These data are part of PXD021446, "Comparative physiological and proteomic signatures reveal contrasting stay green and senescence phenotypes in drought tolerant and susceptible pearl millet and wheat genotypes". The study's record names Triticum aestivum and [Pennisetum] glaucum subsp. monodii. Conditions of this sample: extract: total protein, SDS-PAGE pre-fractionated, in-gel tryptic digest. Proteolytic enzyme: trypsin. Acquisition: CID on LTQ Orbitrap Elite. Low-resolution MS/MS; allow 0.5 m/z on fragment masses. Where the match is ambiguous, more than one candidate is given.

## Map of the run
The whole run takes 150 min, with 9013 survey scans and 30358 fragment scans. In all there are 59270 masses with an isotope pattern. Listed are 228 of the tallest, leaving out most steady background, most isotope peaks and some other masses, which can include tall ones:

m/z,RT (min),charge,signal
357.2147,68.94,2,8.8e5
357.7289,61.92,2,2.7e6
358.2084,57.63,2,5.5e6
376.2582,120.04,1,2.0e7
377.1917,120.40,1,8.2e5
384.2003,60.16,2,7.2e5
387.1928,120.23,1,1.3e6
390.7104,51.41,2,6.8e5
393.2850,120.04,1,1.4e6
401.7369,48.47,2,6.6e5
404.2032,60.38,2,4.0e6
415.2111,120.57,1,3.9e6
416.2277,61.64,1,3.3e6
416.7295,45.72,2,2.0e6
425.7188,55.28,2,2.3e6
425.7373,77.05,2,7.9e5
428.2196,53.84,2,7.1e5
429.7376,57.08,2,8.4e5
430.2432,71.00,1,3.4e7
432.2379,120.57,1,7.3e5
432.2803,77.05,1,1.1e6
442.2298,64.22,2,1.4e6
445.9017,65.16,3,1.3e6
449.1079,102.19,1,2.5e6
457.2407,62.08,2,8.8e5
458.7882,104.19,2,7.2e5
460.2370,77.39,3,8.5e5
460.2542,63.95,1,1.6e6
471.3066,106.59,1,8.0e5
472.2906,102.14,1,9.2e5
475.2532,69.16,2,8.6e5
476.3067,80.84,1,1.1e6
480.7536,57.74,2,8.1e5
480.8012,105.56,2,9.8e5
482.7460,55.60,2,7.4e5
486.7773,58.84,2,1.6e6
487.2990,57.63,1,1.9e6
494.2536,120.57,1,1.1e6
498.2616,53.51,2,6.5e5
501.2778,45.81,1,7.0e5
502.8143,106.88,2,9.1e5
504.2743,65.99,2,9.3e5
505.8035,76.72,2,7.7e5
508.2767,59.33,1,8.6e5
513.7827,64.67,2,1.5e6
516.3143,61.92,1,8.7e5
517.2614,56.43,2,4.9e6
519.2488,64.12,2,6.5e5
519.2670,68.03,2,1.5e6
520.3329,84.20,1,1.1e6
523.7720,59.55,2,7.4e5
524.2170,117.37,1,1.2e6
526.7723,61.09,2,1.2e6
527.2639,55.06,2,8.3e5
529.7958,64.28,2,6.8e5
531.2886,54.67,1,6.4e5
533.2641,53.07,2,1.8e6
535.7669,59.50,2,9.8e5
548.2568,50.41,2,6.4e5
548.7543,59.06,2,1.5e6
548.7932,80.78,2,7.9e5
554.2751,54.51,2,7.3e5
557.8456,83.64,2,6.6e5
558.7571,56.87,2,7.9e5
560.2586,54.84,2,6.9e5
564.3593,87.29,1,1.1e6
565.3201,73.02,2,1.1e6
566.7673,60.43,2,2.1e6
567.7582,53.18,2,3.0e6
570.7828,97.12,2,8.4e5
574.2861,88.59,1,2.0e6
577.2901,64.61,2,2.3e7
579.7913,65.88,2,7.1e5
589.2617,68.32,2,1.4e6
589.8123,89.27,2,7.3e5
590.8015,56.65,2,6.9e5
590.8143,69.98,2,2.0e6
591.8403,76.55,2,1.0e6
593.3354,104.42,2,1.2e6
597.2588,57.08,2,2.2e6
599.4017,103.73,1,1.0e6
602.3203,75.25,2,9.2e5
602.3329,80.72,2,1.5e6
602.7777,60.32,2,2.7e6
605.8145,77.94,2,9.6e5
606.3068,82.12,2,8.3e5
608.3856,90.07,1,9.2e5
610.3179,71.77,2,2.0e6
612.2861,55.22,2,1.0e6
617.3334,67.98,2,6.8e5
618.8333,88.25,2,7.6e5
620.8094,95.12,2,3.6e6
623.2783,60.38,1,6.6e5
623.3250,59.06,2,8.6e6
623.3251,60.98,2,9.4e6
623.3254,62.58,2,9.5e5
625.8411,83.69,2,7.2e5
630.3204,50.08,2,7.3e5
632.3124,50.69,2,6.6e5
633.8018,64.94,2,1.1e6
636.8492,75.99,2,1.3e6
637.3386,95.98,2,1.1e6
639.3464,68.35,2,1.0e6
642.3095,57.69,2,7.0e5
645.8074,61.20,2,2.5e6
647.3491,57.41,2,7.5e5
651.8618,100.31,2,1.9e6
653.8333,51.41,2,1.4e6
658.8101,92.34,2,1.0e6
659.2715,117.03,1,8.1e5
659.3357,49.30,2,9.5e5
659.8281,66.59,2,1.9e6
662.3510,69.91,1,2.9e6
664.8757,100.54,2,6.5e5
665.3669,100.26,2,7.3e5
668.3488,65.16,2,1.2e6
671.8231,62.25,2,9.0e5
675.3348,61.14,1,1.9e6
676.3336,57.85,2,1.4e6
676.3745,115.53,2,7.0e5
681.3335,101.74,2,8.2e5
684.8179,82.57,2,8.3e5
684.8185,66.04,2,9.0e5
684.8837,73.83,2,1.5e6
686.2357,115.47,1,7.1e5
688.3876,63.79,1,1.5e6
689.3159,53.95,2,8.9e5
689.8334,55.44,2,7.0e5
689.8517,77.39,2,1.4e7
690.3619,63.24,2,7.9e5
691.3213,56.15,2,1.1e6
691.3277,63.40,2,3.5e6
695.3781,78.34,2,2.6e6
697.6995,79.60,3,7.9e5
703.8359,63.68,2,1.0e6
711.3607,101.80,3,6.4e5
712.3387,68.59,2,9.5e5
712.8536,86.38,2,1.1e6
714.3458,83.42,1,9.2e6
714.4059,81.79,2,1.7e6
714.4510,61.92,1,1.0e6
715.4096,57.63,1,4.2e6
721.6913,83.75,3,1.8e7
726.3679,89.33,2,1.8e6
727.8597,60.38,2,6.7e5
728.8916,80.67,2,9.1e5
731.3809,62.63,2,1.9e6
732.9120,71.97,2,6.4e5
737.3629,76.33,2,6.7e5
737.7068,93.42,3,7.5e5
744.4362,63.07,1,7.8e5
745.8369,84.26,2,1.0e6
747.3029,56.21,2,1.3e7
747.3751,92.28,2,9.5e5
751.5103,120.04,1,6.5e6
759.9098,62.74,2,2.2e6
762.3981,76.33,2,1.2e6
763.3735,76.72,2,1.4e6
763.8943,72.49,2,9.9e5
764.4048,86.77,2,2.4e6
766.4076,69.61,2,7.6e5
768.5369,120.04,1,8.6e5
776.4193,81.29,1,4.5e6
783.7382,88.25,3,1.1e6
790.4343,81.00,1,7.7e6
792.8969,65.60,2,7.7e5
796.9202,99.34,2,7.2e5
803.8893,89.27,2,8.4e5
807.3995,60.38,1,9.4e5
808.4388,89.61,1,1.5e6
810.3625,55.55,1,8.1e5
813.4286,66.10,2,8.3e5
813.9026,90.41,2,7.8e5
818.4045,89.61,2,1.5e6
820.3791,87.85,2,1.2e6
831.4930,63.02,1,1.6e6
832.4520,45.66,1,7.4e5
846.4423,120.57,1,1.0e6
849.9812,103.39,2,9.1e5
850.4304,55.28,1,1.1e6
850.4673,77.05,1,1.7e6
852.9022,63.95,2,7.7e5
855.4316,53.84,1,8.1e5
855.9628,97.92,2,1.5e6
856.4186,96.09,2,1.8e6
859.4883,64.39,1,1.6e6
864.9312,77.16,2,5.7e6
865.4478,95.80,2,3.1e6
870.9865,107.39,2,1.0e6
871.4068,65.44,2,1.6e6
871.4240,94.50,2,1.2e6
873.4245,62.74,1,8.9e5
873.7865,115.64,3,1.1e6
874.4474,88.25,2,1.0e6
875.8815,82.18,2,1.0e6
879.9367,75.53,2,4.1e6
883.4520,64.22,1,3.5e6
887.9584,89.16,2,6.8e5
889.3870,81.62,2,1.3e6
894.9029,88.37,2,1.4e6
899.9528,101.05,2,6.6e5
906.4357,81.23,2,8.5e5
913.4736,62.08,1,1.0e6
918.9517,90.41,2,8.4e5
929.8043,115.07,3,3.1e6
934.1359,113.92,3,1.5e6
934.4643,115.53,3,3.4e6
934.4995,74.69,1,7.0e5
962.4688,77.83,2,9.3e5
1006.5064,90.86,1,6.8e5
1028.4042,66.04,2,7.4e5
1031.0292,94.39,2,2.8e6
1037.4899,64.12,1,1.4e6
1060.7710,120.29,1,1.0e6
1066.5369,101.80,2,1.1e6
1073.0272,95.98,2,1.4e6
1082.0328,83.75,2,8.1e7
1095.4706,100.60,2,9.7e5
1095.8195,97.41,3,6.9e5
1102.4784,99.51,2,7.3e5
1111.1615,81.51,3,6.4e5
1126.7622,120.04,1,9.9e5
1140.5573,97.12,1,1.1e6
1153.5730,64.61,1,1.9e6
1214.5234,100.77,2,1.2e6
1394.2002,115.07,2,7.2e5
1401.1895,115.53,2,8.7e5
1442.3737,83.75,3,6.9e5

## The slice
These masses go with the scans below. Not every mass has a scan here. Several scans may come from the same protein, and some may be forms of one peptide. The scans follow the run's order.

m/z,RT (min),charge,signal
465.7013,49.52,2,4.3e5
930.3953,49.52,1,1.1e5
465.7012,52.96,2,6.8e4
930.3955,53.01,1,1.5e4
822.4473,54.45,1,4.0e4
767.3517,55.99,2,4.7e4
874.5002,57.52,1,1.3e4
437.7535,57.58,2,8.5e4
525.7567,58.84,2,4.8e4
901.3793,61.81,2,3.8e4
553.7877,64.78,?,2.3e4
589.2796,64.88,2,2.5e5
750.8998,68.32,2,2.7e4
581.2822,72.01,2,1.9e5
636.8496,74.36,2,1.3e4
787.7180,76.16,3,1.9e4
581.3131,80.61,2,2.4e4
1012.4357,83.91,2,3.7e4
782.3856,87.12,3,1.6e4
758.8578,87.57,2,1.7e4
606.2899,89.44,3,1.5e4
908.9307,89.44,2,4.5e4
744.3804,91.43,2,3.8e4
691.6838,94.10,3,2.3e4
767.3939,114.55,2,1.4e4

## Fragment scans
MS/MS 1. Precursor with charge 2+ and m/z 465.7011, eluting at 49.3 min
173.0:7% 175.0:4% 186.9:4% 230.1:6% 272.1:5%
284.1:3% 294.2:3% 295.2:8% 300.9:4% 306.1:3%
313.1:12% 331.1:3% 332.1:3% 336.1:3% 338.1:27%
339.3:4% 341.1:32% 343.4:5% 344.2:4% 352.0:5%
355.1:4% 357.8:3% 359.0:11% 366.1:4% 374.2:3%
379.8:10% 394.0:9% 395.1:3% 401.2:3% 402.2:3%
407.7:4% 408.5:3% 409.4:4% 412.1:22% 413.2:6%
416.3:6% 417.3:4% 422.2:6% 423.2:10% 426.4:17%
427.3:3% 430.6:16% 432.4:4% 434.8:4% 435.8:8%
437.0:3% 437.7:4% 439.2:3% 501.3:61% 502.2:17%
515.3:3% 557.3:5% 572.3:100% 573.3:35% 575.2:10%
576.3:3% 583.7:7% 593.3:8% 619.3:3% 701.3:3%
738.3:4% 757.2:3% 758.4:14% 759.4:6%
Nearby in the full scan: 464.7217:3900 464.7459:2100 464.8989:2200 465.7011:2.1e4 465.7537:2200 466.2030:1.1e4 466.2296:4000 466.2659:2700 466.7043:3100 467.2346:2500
Best match: GDGEAYYR
ID confidence: secure, 99%
Source protein: Carbonic anhydrase (CFC21_111747, A0A9R1NFE0, Triticum aestivum)
Explained peaks:
mz,ion
338.1,y_2
501.3,y_3
572.3,y_4
701.3,y_5
758.4,y_6
379.8,y_6++
173.0,b_2
230.1,b_3
359.0,b_4
593.3,b_6
341.1,b_4-H2O
412.1,b_5-H2O
575.2,b_6-H2O
738.3,b_7-H2O
413.2,b_5-H2O M+1
502.2,y_3 M+1
573.3,y_4 M+1
576.3,b_6-H2O M+1
759.4,y_6 M+1

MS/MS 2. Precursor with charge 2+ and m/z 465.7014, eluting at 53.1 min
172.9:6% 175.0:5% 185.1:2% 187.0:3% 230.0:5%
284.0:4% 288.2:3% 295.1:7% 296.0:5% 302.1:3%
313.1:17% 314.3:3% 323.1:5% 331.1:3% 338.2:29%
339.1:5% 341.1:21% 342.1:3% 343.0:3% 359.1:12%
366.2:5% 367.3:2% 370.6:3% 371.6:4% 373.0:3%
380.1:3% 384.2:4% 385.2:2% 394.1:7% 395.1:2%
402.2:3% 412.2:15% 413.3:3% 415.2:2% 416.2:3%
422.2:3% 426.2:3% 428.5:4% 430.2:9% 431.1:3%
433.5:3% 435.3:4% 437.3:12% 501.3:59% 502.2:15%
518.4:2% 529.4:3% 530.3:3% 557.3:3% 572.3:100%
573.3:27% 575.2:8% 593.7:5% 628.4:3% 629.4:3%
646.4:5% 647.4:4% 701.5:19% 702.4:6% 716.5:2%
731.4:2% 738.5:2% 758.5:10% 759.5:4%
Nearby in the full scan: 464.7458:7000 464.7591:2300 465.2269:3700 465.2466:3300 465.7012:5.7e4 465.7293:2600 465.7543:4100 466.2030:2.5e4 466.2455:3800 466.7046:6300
Same precursor as scan 1, but 4 min later. Recurring here: scan 1's b_2, b_3, b_4, y_2, y_3, y_4, y_5 and y_6.
Best match: GDGEAYYR
ID confidence: secure, 99%
Source protein: Carbonic anhydrase (CFC21_111747, A0A9R1NFE0, Triticum aestivum)
Explained peaks:
mz,ion
175.0,y_1
338.2,y_2
501.3,y_3
572.3,y_4
701.5,y_5
758.5,y_6
437.3,y_7++
172.9,b_2
230.0,b_3
359.1,b_4
430.2,b_5
341.1,b_4-H2O
412.2,b_5-H2O
575.2,b_6-H2O
413.3,b_5-H2O M+1
431.1,b_5 M+1
502.2,y_3 M+1
573.3,y_4 M+1
702.4,y_5 M+1
759.5,y_6 M+1

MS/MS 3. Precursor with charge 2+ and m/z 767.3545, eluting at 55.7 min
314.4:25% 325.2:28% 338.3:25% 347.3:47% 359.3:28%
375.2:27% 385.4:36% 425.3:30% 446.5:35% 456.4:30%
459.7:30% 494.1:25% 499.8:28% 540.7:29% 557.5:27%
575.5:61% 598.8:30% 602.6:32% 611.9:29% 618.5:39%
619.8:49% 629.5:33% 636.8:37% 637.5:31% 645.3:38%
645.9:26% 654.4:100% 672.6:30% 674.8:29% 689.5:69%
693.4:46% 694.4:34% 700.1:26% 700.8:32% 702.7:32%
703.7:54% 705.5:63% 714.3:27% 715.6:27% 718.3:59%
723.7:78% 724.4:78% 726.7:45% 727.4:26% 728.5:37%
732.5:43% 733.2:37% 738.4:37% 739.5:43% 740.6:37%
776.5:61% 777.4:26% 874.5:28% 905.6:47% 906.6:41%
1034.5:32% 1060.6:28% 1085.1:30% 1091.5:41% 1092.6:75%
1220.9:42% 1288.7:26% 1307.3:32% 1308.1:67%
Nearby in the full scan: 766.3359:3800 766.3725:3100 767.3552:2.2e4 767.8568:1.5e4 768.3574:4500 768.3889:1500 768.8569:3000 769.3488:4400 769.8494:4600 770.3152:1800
Best match: LLSEGEESNEAEAR
ID confidence: secure, 99%
Source protein: K Homology domain-containing protein (LOC123139951, A0A3B6PVC1, Triticum aestivum)
Explained peaks:
mz,ion
375.2,y_3
446.5,y_4
575.5,y_5
689.5,y_6
776.5,y_7
905.6,y_8
1034.5,y_9
1091.5,y_10
1220.9,y_11
654.4,y_12++
314.4,b_3
629.5,b_6
1288.7,b_12
557.5,y_5-H2O
425.3,b_4-H2O
1060.6,a_10
777.4,y_7 M+1

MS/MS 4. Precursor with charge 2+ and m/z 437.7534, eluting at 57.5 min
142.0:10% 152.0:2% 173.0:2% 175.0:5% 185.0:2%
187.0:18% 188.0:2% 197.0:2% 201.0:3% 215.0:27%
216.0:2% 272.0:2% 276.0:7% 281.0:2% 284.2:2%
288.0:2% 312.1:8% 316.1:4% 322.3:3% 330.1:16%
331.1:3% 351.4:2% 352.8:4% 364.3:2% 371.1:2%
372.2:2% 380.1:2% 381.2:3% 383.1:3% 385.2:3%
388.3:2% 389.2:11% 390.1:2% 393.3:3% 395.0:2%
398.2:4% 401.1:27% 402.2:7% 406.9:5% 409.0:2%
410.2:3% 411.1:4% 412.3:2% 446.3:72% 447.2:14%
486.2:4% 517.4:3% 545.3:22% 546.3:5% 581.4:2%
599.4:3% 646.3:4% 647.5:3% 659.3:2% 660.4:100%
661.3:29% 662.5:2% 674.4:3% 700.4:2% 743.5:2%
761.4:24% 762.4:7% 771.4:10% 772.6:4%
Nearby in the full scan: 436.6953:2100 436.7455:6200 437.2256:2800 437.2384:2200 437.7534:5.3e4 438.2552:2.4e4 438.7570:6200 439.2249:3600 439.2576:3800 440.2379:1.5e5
Best match: ITDVGLTR
ID confidence: secure, 99%
Source protein: Protein kinase domain-containing protein (CFC21_017821, A0A9R1E1Z8, Triticum aestivum)
Explained peaks:
mz,ion
175.0,y_1
276.0,y_2
389.2,y_3
446.3,y_4
545.3,y_5
660.4,y_6
761.4,y_7
215.0,b_2
330.1,b_3
486.2,b_5
599.4,b_6
700.4,b_7
371.1,y_3-H2O
312.1,b_3-H2O
411.1,b_4-H2O
187.0,a_2
401.1,a_4
390.1,y_3 M+1
447.2,y_4 M+1
546.3,y_5 M+1
661.3,y_6 M+1
762.4,y_7 M+1

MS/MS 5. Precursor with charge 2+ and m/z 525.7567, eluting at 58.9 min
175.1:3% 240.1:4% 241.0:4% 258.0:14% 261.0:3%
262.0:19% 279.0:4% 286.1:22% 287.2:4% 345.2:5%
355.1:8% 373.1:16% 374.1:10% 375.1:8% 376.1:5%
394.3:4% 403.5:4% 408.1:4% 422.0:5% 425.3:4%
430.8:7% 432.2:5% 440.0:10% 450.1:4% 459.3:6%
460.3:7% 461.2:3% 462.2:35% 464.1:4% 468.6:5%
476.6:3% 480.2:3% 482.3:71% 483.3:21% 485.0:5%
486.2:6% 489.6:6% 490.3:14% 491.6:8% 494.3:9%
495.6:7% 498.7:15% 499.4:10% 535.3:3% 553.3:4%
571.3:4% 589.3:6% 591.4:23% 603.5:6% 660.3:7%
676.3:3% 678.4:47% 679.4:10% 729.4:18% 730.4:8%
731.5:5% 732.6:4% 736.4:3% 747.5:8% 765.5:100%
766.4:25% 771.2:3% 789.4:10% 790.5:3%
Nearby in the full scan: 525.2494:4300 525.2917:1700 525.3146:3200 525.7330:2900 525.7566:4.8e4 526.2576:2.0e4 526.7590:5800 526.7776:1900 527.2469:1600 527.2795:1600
Best match: DGLSSESISR
ID confidence: secure, 99%
Source protein: Protein transport protein SEC23 (CFC21_077936, A0A9R1HVM4, Triticum aestivum)
Explained peaks:
mz,ion
175.1,y_1
262.0,y_2
462.2,y_4
591.4,y_5
678.4,y_6
765.5,y_7
440.0,y_8++
286.1,b_3
373.1,b_4
460.3,b_5
589.3,b_6
676.3,b_7
789.4,b_8
660.3,y_6-H2O
355.1,b_4-H2O
571.3,b_6-H2O
771.2,b_8-H2O
258.0,a_3
345.2,a_4
679.4,y_6 M+1
766.4,y_7 M+1
790.5,b_8 M+1

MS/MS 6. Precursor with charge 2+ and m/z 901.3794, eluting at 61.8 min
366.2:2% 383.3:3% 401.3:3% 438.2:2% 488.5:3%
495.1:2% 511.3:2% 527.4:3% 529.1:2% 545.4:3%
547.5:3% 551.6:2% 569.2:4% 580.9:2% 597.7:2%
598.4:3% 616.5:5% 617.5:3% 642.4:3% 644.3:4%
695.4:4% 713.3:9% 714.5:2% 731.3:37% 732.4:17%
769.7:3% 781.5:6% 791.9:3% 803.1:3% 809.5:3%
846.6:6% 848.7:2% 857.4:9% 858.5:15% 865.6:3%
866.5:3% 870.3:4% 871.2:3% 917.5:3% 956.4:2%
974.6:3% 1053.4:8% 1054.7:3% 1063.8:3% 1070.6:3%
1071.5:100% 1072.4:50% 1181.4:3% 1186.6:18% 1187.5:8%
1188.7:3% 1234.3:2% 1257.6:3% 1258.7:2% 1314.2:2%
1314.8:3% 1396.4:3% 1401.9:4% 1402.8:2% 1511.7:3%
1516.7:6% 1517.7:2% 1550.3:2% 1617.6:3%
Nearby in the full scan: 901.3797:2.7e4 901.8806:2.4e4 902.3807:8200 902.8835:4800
Best match: SPTDSGADPGANYYDGSK
ID confidence: secure, 99%
Source protein: Glycosyltransferase (CFC21_082558, A0A9R1I7I0, Triticum aestivum)
Explained peaks:
mz,ion
569.2,y_5
846.6,y_7
917.5,y_8
974.6,y_9
1071.5,y_10
1186.6,y_11
1257.6,y_12
1314.8,y_13
1401.9,y_14
1516.7,y_15
809.5,y_16++
401.3,b_4
545.4,b_6
616.5,b_7
731.3,b_8
1070.6,b_12
1511.7,b_15
383.3,b_4-H2O
598.4,b_7-H2O
713.3,b_8-H2O
857.4,a_10
1053.4,b_12-NH3 or y_10-H2O
617.5,b_7 M+1
1072.4,y_10 M+1
1187.5,y_11 M+1
1258.7,y_12 M+1
1402.8,y_14 M+1
1517.7,y_15 M+1

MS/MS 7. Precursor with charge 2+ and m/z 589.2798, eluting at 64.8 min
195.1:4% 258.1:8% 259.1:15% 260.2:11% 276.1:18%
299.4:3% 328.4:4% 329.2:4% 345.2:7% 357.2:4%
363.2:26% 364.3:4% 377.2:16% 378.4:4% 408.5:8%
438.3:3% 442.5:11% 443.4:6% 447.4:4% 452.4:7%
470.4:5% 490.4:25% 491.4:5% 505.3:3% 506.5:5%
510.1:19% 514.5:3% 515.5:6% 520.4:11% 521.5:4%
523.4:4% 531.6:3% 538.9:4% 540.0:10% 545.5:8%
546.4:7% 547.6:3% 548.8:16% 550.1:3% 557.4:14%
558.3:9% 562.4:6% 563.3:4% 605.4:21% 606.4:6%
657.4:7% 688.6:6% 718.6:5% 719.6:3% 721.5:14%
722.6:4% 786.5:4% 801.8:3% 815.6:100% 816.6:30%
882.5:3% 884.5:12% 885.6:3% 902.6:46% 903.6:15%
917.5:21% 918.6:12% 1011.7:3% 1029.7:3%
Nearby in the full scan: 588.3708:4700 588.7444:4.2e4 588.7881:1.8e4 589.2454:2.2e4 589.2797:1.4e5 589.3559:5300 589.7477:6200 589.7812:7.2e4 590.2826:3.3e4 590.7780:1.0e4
Best match: M(ox)QSPIDLSDR
ID confidence: secure, 99%
Source protein: a variant or close relative of Carbonic anhydrase (CFC21_111747, A0A9R1NFE0, Triticum aestivum)
Explained peaks:
mz,ion
377.2,y_3
490.4,y_4
605.4,y_5
718.6,y_6
815.6,y_7
902.6,y_8
276.1,b_2
363.2,b_3
884.5,y_8-H2O
258.1,b_2-H2O
259.1,b_2-NH3
345.2,b_3-H2O
364.3,b_3 M+1
378.4,y_3 M+1
491.4,y_4 M+1
606.4,y_5 M+1
719.6,y_6 M+1
816.6,y_7 M+1
903.6,y_8 M+1

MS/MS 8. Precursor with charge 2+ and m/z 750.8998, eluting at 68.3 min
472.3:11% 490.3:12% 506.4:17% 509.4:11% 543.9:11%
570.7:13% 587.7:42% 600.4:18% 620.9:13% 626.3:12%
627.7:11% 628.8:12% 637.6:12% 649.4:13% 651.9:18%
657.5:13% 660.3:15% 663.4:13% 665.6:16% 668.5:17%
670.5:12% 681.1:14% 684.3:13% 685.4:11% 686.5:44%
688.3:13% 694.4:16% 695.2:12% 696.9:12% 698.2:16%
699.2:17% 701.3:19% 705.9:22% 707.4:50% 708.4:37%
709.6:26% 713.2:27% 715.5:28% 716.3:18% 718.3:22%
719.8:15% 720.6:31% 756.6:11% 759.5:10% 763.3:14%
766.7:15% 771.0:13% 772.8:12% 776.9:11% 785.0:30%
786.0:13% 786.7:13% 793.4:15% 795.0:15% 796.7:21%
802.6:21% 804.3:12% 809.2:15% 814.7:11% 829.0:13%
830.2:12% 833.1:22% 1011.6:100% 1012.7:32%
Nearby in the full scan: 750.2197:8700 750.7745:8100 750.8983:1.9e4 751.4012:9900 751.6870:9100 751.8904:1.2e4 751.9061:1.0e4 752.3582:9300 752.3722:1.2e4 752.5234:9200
Best match: VSSSEPEVVTTIPR
ID confidence: favoured, 70%
Source protein: Glycosyltransferase (CFC21_021299, A0A9R1J6N2, Triticum aestivum), if the peptide is right
Explained peaks:
mz,ion
587.7,y_5
686.5,y_6
1011.6,y_9
490.3,b_5
716.3,b_7
472.3,b_5-H2O
1012.7,y_9 M+1

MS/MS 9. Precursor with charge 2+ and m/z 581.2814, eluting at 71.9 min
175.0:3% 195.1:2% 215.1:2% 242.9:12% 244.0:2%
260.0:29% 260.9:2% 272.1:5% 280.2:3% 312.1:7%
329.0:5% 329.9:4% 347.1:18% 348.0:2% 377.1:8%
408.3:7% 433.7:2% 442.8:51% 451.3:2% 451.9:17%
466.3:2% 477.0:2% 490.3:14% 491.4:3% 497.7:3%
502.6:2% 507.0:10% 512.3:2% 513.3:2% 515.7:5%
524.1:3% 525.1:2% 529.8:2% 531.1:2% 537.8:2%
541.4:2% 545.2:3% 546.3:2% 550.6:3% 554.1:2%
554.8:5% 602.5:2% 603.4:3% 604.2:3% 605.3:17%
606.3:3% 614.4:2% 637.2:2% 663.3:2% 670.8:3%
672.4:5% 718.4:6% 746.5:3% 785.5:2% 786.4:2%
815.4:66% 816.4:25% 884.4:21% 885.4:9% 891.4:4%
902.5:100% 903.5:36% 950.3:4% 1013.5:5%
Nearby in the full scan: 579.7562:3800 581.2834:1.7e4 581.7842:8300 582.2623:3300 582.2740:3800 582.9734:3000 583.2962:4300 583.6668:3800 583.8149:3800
Compared with scan 7, the neutral mass is about 16.00 Da lighter. Recurring here: that scan's y_3, y_4, y_5, y_6, y_7 and y_8. Shifted by that mass: scan 7's b_2 to 260.0, b_3 to 347.1.
Best match: MQSPIDLSDR
ID confidence: secure, 99%
Source protein: a variant or close relative of Carbonic anhydrase (CFC21_111747, A0A9R1NFE0, Triticum aestivum)
Explained peaks:
mz,ion
175.0,y_1
377.1,y_3
490.3,y_4
605.3,y_5
718.4,y_6
815.4,y_7
408.3,y_7++
902.5,y_8
451.9,y_8++
260.0,b_2
347.1,b_3
672.4,b_6
785.5,b_7
272.1,y_2-H2O
884.4,y_8-H2O
442.8,y_8-H2O++
1013.5,y_9-NH3
507.0,y_9-H2O++
491.4,y_4 M+1
606.3,y_5 M+1
816.4,y_7 M+1
903.5,y_8 M+1

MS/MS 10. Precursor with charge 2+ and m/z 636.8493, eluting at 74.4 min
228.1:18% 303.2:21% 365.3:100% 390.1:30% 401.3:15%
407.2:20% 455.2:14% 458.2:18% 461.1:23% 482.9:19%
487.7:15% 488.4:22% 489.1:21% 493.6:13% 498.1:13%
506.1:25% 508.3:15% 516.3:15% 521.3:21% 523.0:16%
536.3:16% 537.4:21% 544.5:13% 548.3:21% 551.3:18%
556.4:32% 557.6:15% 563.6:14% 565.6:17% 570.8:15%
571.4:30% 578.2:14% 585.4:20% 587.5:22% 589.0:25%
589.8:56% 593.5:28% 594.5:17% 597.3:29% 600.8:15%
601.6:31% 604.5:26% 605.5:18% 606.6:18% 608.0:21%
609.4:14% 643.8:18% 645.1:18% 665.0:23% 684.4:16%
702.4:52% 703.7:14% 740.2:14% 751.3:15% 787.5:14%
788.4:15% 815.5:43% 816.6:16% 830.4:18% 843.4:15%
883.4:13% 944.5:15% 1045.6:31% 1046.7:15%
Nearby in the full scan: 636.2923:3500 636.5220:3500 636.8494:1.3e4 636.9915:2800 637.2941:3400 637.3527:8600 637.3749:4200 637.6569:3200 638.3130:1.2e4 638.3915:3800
Best match: NITEIIQASGAR
ID confidence: secure, 99%
Source protein: K Homology domain-containing protein (LOC123139951, A0A3B6PVC1, Triticum aestivum)
Explained peaks:
mz,ion
303.2,y_3
390.1,y_4
461.1,y_5
702.4,y_7
815.5,y_8
944.5,y_9
1045.6,y_10
228.1,b_2
458.2,b_4
571.4,b_5
684.4,b_6
883.4,b_8
816.6,y_8 M+1
1046.7,y_10 M+1

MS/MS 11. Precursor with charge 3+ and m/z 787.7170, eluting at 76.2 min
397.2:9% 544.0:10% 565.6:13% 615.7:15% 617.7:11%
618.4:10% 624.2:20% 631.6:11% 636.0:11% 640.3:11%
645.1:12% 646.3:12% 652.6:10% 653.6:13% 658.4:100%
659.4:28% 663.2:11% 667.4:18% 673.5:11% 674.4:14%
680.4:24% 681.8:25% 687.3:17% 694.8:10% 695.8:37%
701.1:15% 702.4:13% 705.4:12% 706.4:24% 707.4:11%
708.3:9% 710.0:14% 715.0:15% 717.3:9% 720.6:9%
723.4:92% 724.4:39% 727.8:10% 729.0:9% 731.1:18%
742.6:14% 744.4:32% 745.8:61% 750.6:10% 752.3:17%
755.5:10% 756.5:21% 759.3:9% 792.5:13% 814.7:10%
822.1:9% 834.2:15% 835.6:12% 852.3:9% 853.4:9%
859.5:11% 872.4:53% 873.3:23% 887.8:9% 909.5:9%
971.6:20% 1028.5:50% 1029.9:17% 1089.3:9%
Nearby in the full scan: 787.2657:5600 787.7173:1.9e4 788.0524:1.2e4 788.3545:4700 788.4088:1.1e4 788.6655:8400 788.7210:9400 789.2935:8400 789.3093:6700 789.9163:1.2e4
Best match: IADTKEK(carb)EEM(ox)VGVVDPWEAR
ID confidence: outside chance, 20%
Runners-up: IADTK(carb)EKEEM(ox)VGVVDPWEAR (outside chance, 10%); (carb)-IADTKEKEEM(ox)VGVVDPWEAR (outside chance, 5%)
The site of the modification is ambiguous.
Source protein: Carbonic anhydrase (CFC21_111747, A0A9R1NFE0, Triticum aestivum), if the peptide is right
Explained peaks, assuming the first:
mz,ion
872.4,y_7
971.6,y_8
1028.5,y_9
617.7,b_10++
667.4,b_11++
695.8,b_12++
745.8,b_13++
658.4,y_5 or b_6
852.3,y_14++ or b_15++
873.3,y_7 M+1

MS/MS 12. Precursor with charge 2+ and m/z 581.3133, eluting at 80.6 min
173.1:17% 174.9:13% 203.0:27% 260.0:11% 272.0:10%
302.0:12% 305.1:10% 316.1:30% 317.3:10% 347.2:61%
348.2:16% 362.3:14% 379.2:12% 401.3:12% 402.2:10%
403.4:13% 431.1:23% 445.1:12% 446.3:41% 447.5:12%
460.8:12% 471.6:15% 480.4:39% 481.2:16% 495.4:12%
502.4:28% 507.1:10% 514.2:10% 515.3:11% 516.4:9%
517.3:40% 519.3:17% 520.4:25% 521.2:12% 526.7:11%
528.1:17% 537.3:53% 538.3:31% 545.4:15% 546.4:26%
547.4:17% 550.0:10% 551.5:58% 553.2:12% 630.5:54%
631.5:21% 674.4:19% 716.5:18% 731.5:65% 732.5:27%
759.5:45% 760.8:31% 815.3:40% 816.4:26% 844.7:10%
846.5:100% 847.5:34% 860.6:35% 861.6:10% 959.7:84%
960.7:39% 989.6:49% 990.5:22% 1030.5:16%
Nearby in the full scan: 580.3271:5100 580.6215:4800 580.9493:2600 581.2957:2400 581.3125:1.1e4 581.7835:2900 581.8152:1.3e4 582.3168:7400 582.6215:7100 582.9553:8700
Best match: MALSELDLAAK
ID confidence: probable, 95%
Source protein: Glutamate decarboxylase (CFC21_023930, A0A9R1EFV8, Triticum aestivum)
Explained peaks:
mz,ion
517.3,y_5
630.5,y_6
759.5,y_7
846.5,y_8
959.7,y_9
480.4,y_9++
1030.5,y_10
203.0,b_2
316.1,b_3
403.4,b_4
514.2,b_5-H2O
631.5,y_6 M+1
847.5,y_8 M+1
960.7,y_9 M+1

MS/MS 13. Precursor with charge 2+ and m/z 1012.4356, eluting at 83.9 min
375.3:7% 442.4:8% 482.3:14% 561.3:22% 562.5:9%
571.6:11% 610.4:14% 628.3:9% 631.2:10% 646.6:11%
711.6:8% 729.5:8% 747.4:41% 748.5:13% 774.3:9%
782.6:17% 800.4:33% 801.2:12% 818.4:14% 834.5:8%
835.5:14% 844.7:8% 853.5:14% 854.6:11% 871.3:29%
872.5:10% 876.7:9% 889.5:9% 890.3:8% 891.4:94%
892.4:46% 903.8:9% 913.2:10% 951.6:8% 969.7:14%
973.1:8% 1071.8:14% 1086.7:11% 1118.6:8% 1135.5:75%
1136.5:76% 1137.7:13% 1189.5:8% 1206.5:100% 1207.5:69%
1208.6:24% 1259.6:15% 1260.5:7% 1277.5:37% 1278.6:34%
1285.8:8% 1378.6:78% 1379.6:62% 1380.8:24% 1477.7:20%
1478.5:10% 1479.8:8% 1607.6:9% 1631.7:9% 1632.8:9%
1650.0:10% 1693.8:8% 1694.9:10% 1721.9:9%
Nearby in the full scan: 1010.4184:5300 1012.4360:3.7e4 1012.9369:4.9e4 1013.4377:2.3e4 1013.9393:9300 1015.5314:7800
Best match: GGSESEVTAAEDGSWWAER
ID confidence: secure, 99%
Source protein: Protein kinase domain-containing protein (CFC21_017821, A0A9R1E1Z8, Triticum aestivum)
Explained peaks:
mz,ion
375.3,y_3
561.3,y_4
834.5,y_6
891.4,y_7
1135.5,y_9
1206.5,y_10
1378.6,y_12
1477.7,y_13
1693.8,y_15
818.4,b_9
889.5,b_10
1118.6,y_9-NH3
1189.5,y_10-NH3
628.3,b_7-H2O
800.4,b_9-H2O
871.3,b_10-H2O
1631.7,b_16-H2O
747.4,y_5 or b_8
1259.6,b_14-H2O or y_11-H2O
1277.5,y_11 or b_14
562.5,y_4 M+1
892.4,y_7 M+1
1207.5,y_10 M+1
1379.6,y_12 M+1
1478.5,y_13 M+1
1632.8,b_16-H2O M+1

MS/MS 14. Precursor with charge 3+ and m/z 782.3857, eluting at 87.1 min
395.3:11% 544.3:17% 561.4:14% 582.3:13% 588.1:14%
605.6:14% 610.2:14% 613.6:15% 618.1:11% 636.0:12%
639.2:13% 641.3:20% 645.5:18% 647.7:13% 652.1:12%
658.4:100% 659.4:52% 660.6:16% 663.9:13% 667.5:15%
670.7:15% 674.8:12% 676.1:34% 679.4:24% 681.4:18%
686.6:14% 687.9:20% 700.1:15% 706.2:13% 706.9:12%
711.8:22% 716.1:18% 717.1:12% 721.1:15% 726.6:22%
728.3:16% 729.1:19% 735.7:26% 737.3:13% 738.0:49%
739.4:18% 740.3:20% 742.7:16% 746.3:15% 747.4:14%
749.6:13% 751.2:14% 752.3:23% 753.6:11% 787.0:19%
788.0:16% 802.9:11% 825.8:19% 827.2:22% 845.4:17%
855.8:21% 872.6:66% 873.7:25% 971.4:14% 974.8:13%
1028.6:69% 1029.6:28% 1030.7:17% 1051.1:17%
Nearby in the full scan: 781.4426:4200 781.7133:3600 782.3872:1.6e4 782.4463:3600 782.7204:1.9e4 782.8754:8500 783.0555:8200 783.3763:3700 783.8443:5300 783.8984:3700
Best match: IADTKEK(carb)EEMVGVVDPWEAR
ID confidence: outside chance, 25%
Runners-up: (carb)-IADTKEKEEMVGVVDPWEAR (outside chance, 5%); IADTK(carb)EKEEMVGVVDPWEAR (outside chance, 5%)
The site of the modification is ambiguous.
Source protein: Carbonic anhydrase (CFC21_111747, A0A9R1NFE0, Triticum aestivum), if the peptide is right
Explained peaks, assuming the first:
mz,ion
561.4,y_4
872.6,y_7
971.4,y_8
1028.6,y_9
610.2,b_10++
687.9,b_12++
787.0,b_14++
658.4,y_5 or b_6
873.7,y_7 M+1
1029.6,y_9 M+1

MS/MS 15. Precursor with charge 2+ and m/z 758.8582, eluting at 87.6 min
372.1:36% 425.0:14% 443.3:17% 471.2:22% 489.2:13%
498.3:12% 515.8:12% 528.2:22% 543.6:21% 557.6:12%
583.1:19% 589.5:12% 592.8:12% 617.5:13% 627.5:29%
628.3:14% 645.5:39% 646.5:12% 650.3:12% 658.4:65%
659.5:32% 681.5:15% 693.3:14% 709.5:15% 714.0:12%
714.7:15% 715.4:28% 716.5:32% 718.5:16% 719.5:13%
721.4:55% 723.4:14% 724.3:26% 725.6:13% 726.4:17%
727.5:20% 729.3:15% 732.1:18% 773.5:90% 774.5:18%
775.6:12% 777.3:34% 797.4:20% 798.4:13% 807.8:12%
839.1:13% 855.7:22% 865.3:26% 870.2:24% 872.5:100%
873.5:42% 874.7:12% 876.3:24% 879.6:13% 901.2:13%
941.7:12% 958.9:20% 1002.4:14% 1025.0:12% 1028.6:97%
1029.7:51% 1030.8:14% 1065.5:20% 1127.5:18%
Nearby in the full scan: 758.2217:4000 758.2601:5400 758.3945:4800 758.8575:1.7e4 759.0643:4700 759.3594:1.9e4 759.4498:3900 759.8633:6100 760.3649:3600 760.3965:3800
Best match: EEMVGVVDPWEAR
ID confidence: probable, 90%
Source protein: Carbonic anhydrase (CFC21_111747, A0A9R1NFE0, Triticum aestivum)
Explained peaks:
mz,ion
658.4,y_5
773.5,y_6
872.5,y_7
1028.6,y_9
489.2,b_4
645.5,b_6
471.2,b_4-H2O
627.5,b_6-H2O
726.4,b_7-H2O
628.3,b_6-H2O M+1
646.5,b_6 M+1
659.5,y_5 M+1
774.5,y_6 M+1
873.5,y_7 M+1
1029.7,y_9 M+1

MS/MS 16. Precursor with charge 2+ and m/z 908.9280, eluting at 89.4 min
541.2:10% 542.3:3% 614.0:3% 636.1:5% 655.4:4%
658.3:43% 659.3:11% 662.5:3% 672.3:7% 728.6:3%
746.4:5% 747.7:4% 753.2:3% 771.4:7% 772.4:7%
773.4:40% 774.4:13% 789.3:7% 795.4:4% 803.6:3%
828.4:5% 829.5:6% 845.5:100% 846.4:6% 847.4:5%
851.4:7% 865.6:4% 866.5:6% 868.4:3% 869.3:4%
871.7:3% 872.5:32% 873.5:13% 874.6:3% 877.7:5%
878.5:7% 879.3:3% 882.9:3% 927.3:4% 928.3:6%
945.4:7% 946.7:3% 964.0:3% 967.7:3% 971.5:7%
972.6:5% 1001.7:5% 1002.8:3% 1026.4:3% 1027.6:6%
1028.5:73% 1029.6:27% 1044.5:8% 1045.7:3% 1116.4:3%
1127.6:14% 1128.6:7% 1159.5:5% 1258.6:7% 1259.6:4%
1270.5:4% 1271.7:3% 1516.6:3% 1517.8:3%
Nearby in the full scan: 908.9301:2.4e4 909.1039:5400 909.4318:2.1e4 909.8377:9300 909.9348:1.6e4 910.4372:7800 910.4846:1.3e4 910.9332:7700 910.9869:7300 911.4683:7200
Compared with scan 15, the neutral mass is about 300.14 Da heavier. The peaks in common include that scan's y_5, y_6, y_7 and y_9. Shifted by that mass: scan 15's b_4 to 789.3 (b_6 here), b_6 to 945.4 (b_8 here).
Best match: EK(carb)EEMVGVVDPWEAR
ID confidence: probable, 90%
Source protein: Carbonic anhydrase (CFC21_111747, A0A9R1NFE0, Triticum aestivum)
Explained peaks:
mz,ion
658.3,y_5
773.4,y_6
872.5,y_7
971.5,y_8
1028.5,y_9
1127.6,y_10
1258.6,y_11
789.3,b_6
846.4,b_7
945.4,b_8
1044.5,b_9
1159.5,b_10
541.2,b_4-H2O
672.3,b_5-H2O
771.4,b_6-H2O
828.4,b_7-H2O
928.3,b_8-NH3
659.3,y_5 M+1
774.4,y_6 M+1
873.5,y_7 M+1
972.6,y_8 M+1
1029.6,y_9 M+1
1128.6,y_10 M+1
1259.6,y_11 M+1

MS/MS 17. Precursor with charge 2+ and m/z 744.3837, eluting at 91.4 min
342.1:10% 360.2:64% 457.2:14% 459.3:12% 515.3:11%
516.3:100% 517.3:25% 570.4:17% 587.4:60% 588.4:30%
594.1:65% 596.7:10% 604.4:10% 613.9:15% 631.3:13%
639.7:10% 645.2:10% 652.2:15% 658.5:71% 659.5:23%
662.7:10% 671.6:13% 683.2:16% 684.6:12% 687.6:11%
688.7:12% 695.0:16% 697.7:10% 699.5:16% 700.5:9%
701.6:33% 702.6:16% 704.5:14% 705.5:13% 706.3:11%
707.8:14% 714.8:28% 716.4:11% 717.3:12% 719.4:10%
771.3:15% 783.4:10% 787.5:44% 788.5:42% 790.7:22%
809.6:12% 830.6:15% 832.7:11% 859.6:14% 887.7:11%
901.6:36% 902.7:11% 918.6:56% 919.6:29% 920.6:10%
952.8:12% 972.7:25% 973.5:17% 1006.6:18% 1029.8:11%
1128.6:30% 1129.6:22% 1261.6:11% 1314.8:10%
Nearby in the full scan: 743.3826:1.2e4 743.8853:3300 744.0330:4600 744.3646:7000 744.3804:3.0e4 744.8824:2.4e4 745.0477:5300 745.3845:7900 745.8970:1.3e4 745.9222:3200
Best match: LIDDLMEAAGVGAGR
ID confidence: secure, 99%
Source protein: Glycosyltransferase (CFC21_021299, A0A9R1J6N2, Triticum aestivum)
Explained peaks:
mz,ion
360.2,y_4
459.3,y_5
516.3,y_6
587.4,y_7
658.5,y_8
787.5,y_9
918.6,y_10
1261.6,y_13
457.2,b_4
570.4,b_5
701.6,b_6
830.6,b_7
901.6,b_8
972.7,b_9
1128.6,b_11
342.1,b_3 or y_4-H2O
517.3,y_6 M+1
588.4,y_7 M+1
659.5,y_8 M+1
702.6,b_6 M+1
902.7,b_8 M+1
919.6,y_10 M+1
973.5,b_9 M+1
1129.6,b_11 M+1

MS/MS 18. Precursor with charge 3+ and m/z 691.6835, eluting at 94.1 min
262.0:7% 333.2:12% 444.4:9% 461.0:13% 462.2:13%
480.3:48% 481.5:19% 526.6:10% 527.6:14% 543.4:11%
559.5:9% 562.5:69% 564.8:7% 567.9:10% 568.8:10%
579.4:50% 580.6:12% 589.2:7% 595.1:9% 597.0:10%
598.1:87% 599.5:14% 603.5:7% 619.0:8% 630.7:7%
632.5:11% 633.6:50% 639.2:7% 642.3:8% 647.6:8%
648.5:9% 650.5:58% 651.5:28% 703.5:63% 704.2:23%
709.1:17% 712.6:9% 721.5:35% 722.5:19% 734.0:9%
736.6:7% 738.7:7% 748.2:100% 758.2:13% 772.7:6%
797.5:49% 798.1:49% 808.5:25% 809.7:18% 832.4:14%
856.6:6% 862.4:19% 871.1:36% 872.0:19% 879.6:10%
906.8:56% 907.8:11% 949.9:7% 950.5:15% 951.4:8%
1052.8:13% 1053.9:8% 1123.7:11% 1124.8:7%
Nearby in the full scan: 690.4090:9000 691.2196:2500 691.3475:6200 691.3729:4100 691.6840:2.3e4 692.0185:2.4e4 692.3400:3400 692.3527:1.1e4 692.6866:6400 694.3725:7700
Best match: (carb)-VLTHVQSDEAAASAAVFASR
ID confidence: uncertain, 55%
Source protein: Glutamate decarboxylase (CFC21_023930, A0A9R1EFV8, Triticum aestivum), if the peptide is right
Explained peaks:
mz,ion
333.2,y_3
480.3,y_4
579.4,y_5
650.5,y_6
879.6,y_9
950.5,y_10
1123.7,b_10
562.5,b_10++
598.1,b_11++
712.6,b_14++
748.2,b_15++
797.5,b_16++
871.1,b_17++
906.8,b_18++
949.9,b_19++
632.5,y_6-H2O
633.6,y_13++ or b_12++
721.5,y_7 or b_6
808.5,y_8 or b_7
481.5,y_4 M+1
580.6,y_5 M+1
651.5,y_6 M+1
951.4,y_10 M+1
1124.8,b_10 M+1

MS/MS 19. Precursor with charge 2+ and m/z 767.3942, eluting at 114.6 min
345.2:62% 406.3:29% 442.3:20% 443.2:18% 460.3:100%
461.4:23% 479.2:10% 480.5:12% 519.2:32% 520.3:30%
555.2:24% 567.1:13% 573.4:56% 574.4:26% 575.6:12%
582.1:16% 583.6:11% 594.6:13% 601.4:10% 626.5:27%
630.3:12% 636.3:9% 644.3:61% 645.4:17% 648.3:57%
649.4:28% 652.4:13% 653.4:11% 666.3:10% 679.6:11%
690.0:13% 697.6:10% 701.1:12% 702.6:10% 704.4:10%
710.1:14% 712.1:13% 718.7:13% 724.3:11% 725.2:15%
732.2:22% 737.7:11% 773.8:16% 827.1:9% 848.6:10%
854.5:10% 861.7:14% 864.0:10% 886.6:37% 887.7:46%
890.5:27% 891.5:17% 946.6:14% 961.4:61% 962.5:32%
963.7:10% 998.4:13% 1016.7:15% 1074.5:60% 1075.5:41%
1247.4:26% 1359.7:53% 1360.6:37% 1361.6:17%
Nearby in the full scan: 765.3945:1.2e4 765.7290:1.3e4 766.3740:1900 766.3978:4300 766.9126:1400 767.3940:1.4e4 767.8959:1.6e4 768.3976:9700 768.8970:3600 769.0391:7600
Best match: (ac)-SEFLELEALDGIR
ID confidence: secure, 99%
Source protein: Protein transport protein SEC23 (CFC21_077936, A0A9R1HVM4, Triticum aestivum)
Explained peaks:
mz,ion
345.2,y_3
460.3,y_4
573.4,y_5
644.3,y_6
886.6,y_8
406.3,b_3
519.2,b_4
648.3,b_5
890.5,b_7
961.4,b_8
1074.5,b_9
1359.7,b_12
442.3,y_4-H2O
555.2,y_5-H2O
630.3,b_5-H2O
461.4,y_4 M+1
574.4,y_5 M+1
645.4,y_6 M+1
649.4,b_5 M+1
891.5,b_7 M+1
962.5,b_8 M+1
1075.5,b_9 M+1
1360.6,b_12 M+1

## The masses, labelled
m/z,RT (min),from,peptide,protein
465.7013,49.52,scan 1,GDGEAYYR,Carbonic anhydrase (A0A9R1NFE0)
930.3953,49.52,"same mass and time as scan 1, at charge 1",GDGEAYYR,Carbonic anhydrase (A0A9R1NFE0)
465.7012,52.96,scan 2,GDGEAYYR,Carbonic anhydrase (A0A9R1NFE0)
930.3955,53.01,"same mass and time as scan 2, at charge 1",GDGEAYYR,Carbonic anhydrase (A0A9R1NFE0)
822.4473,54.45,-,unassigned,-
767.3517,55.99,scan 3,LLSEGEESNEAEAR,K Homology domain-containing protein (A0A3B6PVC1)
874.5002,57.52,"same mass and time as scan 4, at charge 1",ITDVGLTR,Protein kinase domain-containing protein (A0A9R1E1Z8)
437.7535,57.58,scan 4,ITDVGLTR,Protein kinase domain-containing protein (A0A9R1E1Z8)
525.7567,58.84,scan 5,DGLSSESISR,Protein transport protein SEC23 (A0A9R1HVM4)
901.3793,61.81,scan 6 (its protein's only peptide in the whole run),SPTDSGADPGANYYDGSK,Glycosyltransferase (A0A9R1I7I0) (rests on one peptide)
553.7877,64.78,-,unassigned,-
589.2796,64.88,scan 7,M(ox)QSPIDLSDR,a variant or close relative of Carbonic anhydrase (A0A9R1NFE0)
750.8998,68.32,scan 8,VSSSEPEVVTTIPR (uncertain),"Glycosyltransferase (A0A9R1J6N2), if the peptide is right"
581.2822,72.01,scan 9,MQSPIDLSDR,a variant or close relative of Carbonic anhydrase (A0A9R1NFE0)
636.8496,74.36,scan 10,NITEIIQASGAR,K Homology domain-containing protein (A0A3B6PVC1)
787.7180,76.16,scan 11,IADTKEK(carb)EEM(ox)VGVVDPWEAR (only a guess),"Carbonic anhydrase (A0A9R1NFE0), if the peptide is right"
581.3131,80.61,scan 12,MALSELDLAAK,Glutamate decarboxylase (A0A9R1EFV8)
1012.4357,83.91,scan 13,GGSESEVTAAEDGSWWAER,Protein kinase domain-containing protein (A0A9R1E1Z8)
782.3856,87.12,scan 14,IADTKEK(carb)EEMVGVVDPWEAR (only a guess),"Carbonic anhydrase (A0A9R1NFE0), if the peptide is right"
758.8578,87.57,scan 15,EEMVGVVDPWEAR,Carbonic anhydrase (A0A9R1NFE0)
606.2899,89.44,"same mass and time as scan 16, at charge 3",EK(carb)EEMVGVVDPWEAR,Carbonic anhydrase (A0A9R1NFE0)
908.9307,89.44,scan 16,EK(carb)EEMVGVVDPWEAR,Carbonic anhydrase (A0A9R1NFE0)
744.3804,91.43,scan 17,LIDDLMEAAGVGAGR,Glycosyltransferase (A0A9R1J6N2)
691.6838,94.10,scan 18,(carb)-VLTHVQSDEAAASAAVFASR (uncertain),"Glutamate decarboxylase (A0A9R1EFV8), if the peptide is right"
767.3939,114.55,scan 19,(ac)-SEFLELEALDGIR,Protein transport protein SEC23 (A0A9R1HVM4)

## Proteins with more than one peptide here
- Scans 1, 2, 7, 9, 15 and 16: 4 peptides of Carbonic anhydrase (CFC21_111747, A0A9R1NFE0, Triticum aestivum) or of its close relatives. Scans 11 and 14 may belong here too.
- Scans 3 and 10: 2 peptides of K Homology domain-containing protein (LOC123139951, A0A3B6PVC1, Triticum aestivum). These scans cover residues 120-133 and 306-317 of its 361 residues.
- Scans 4 and 13: 2 peptides of Protein kinase domain-containing protein (CFC21_017821, A0A9R1E1Z8, Triticum aestivum). These scans cover residues 270-288 and 462-469 of its 625 residues.
- Scans 5 and 19: 2 peptides of Protein transport protein SEC23 (CFC21_077936, A0A9R1HVM4, Triticum aestivum). These scans cover residues 158-170 and 375-384 of its 918 residues.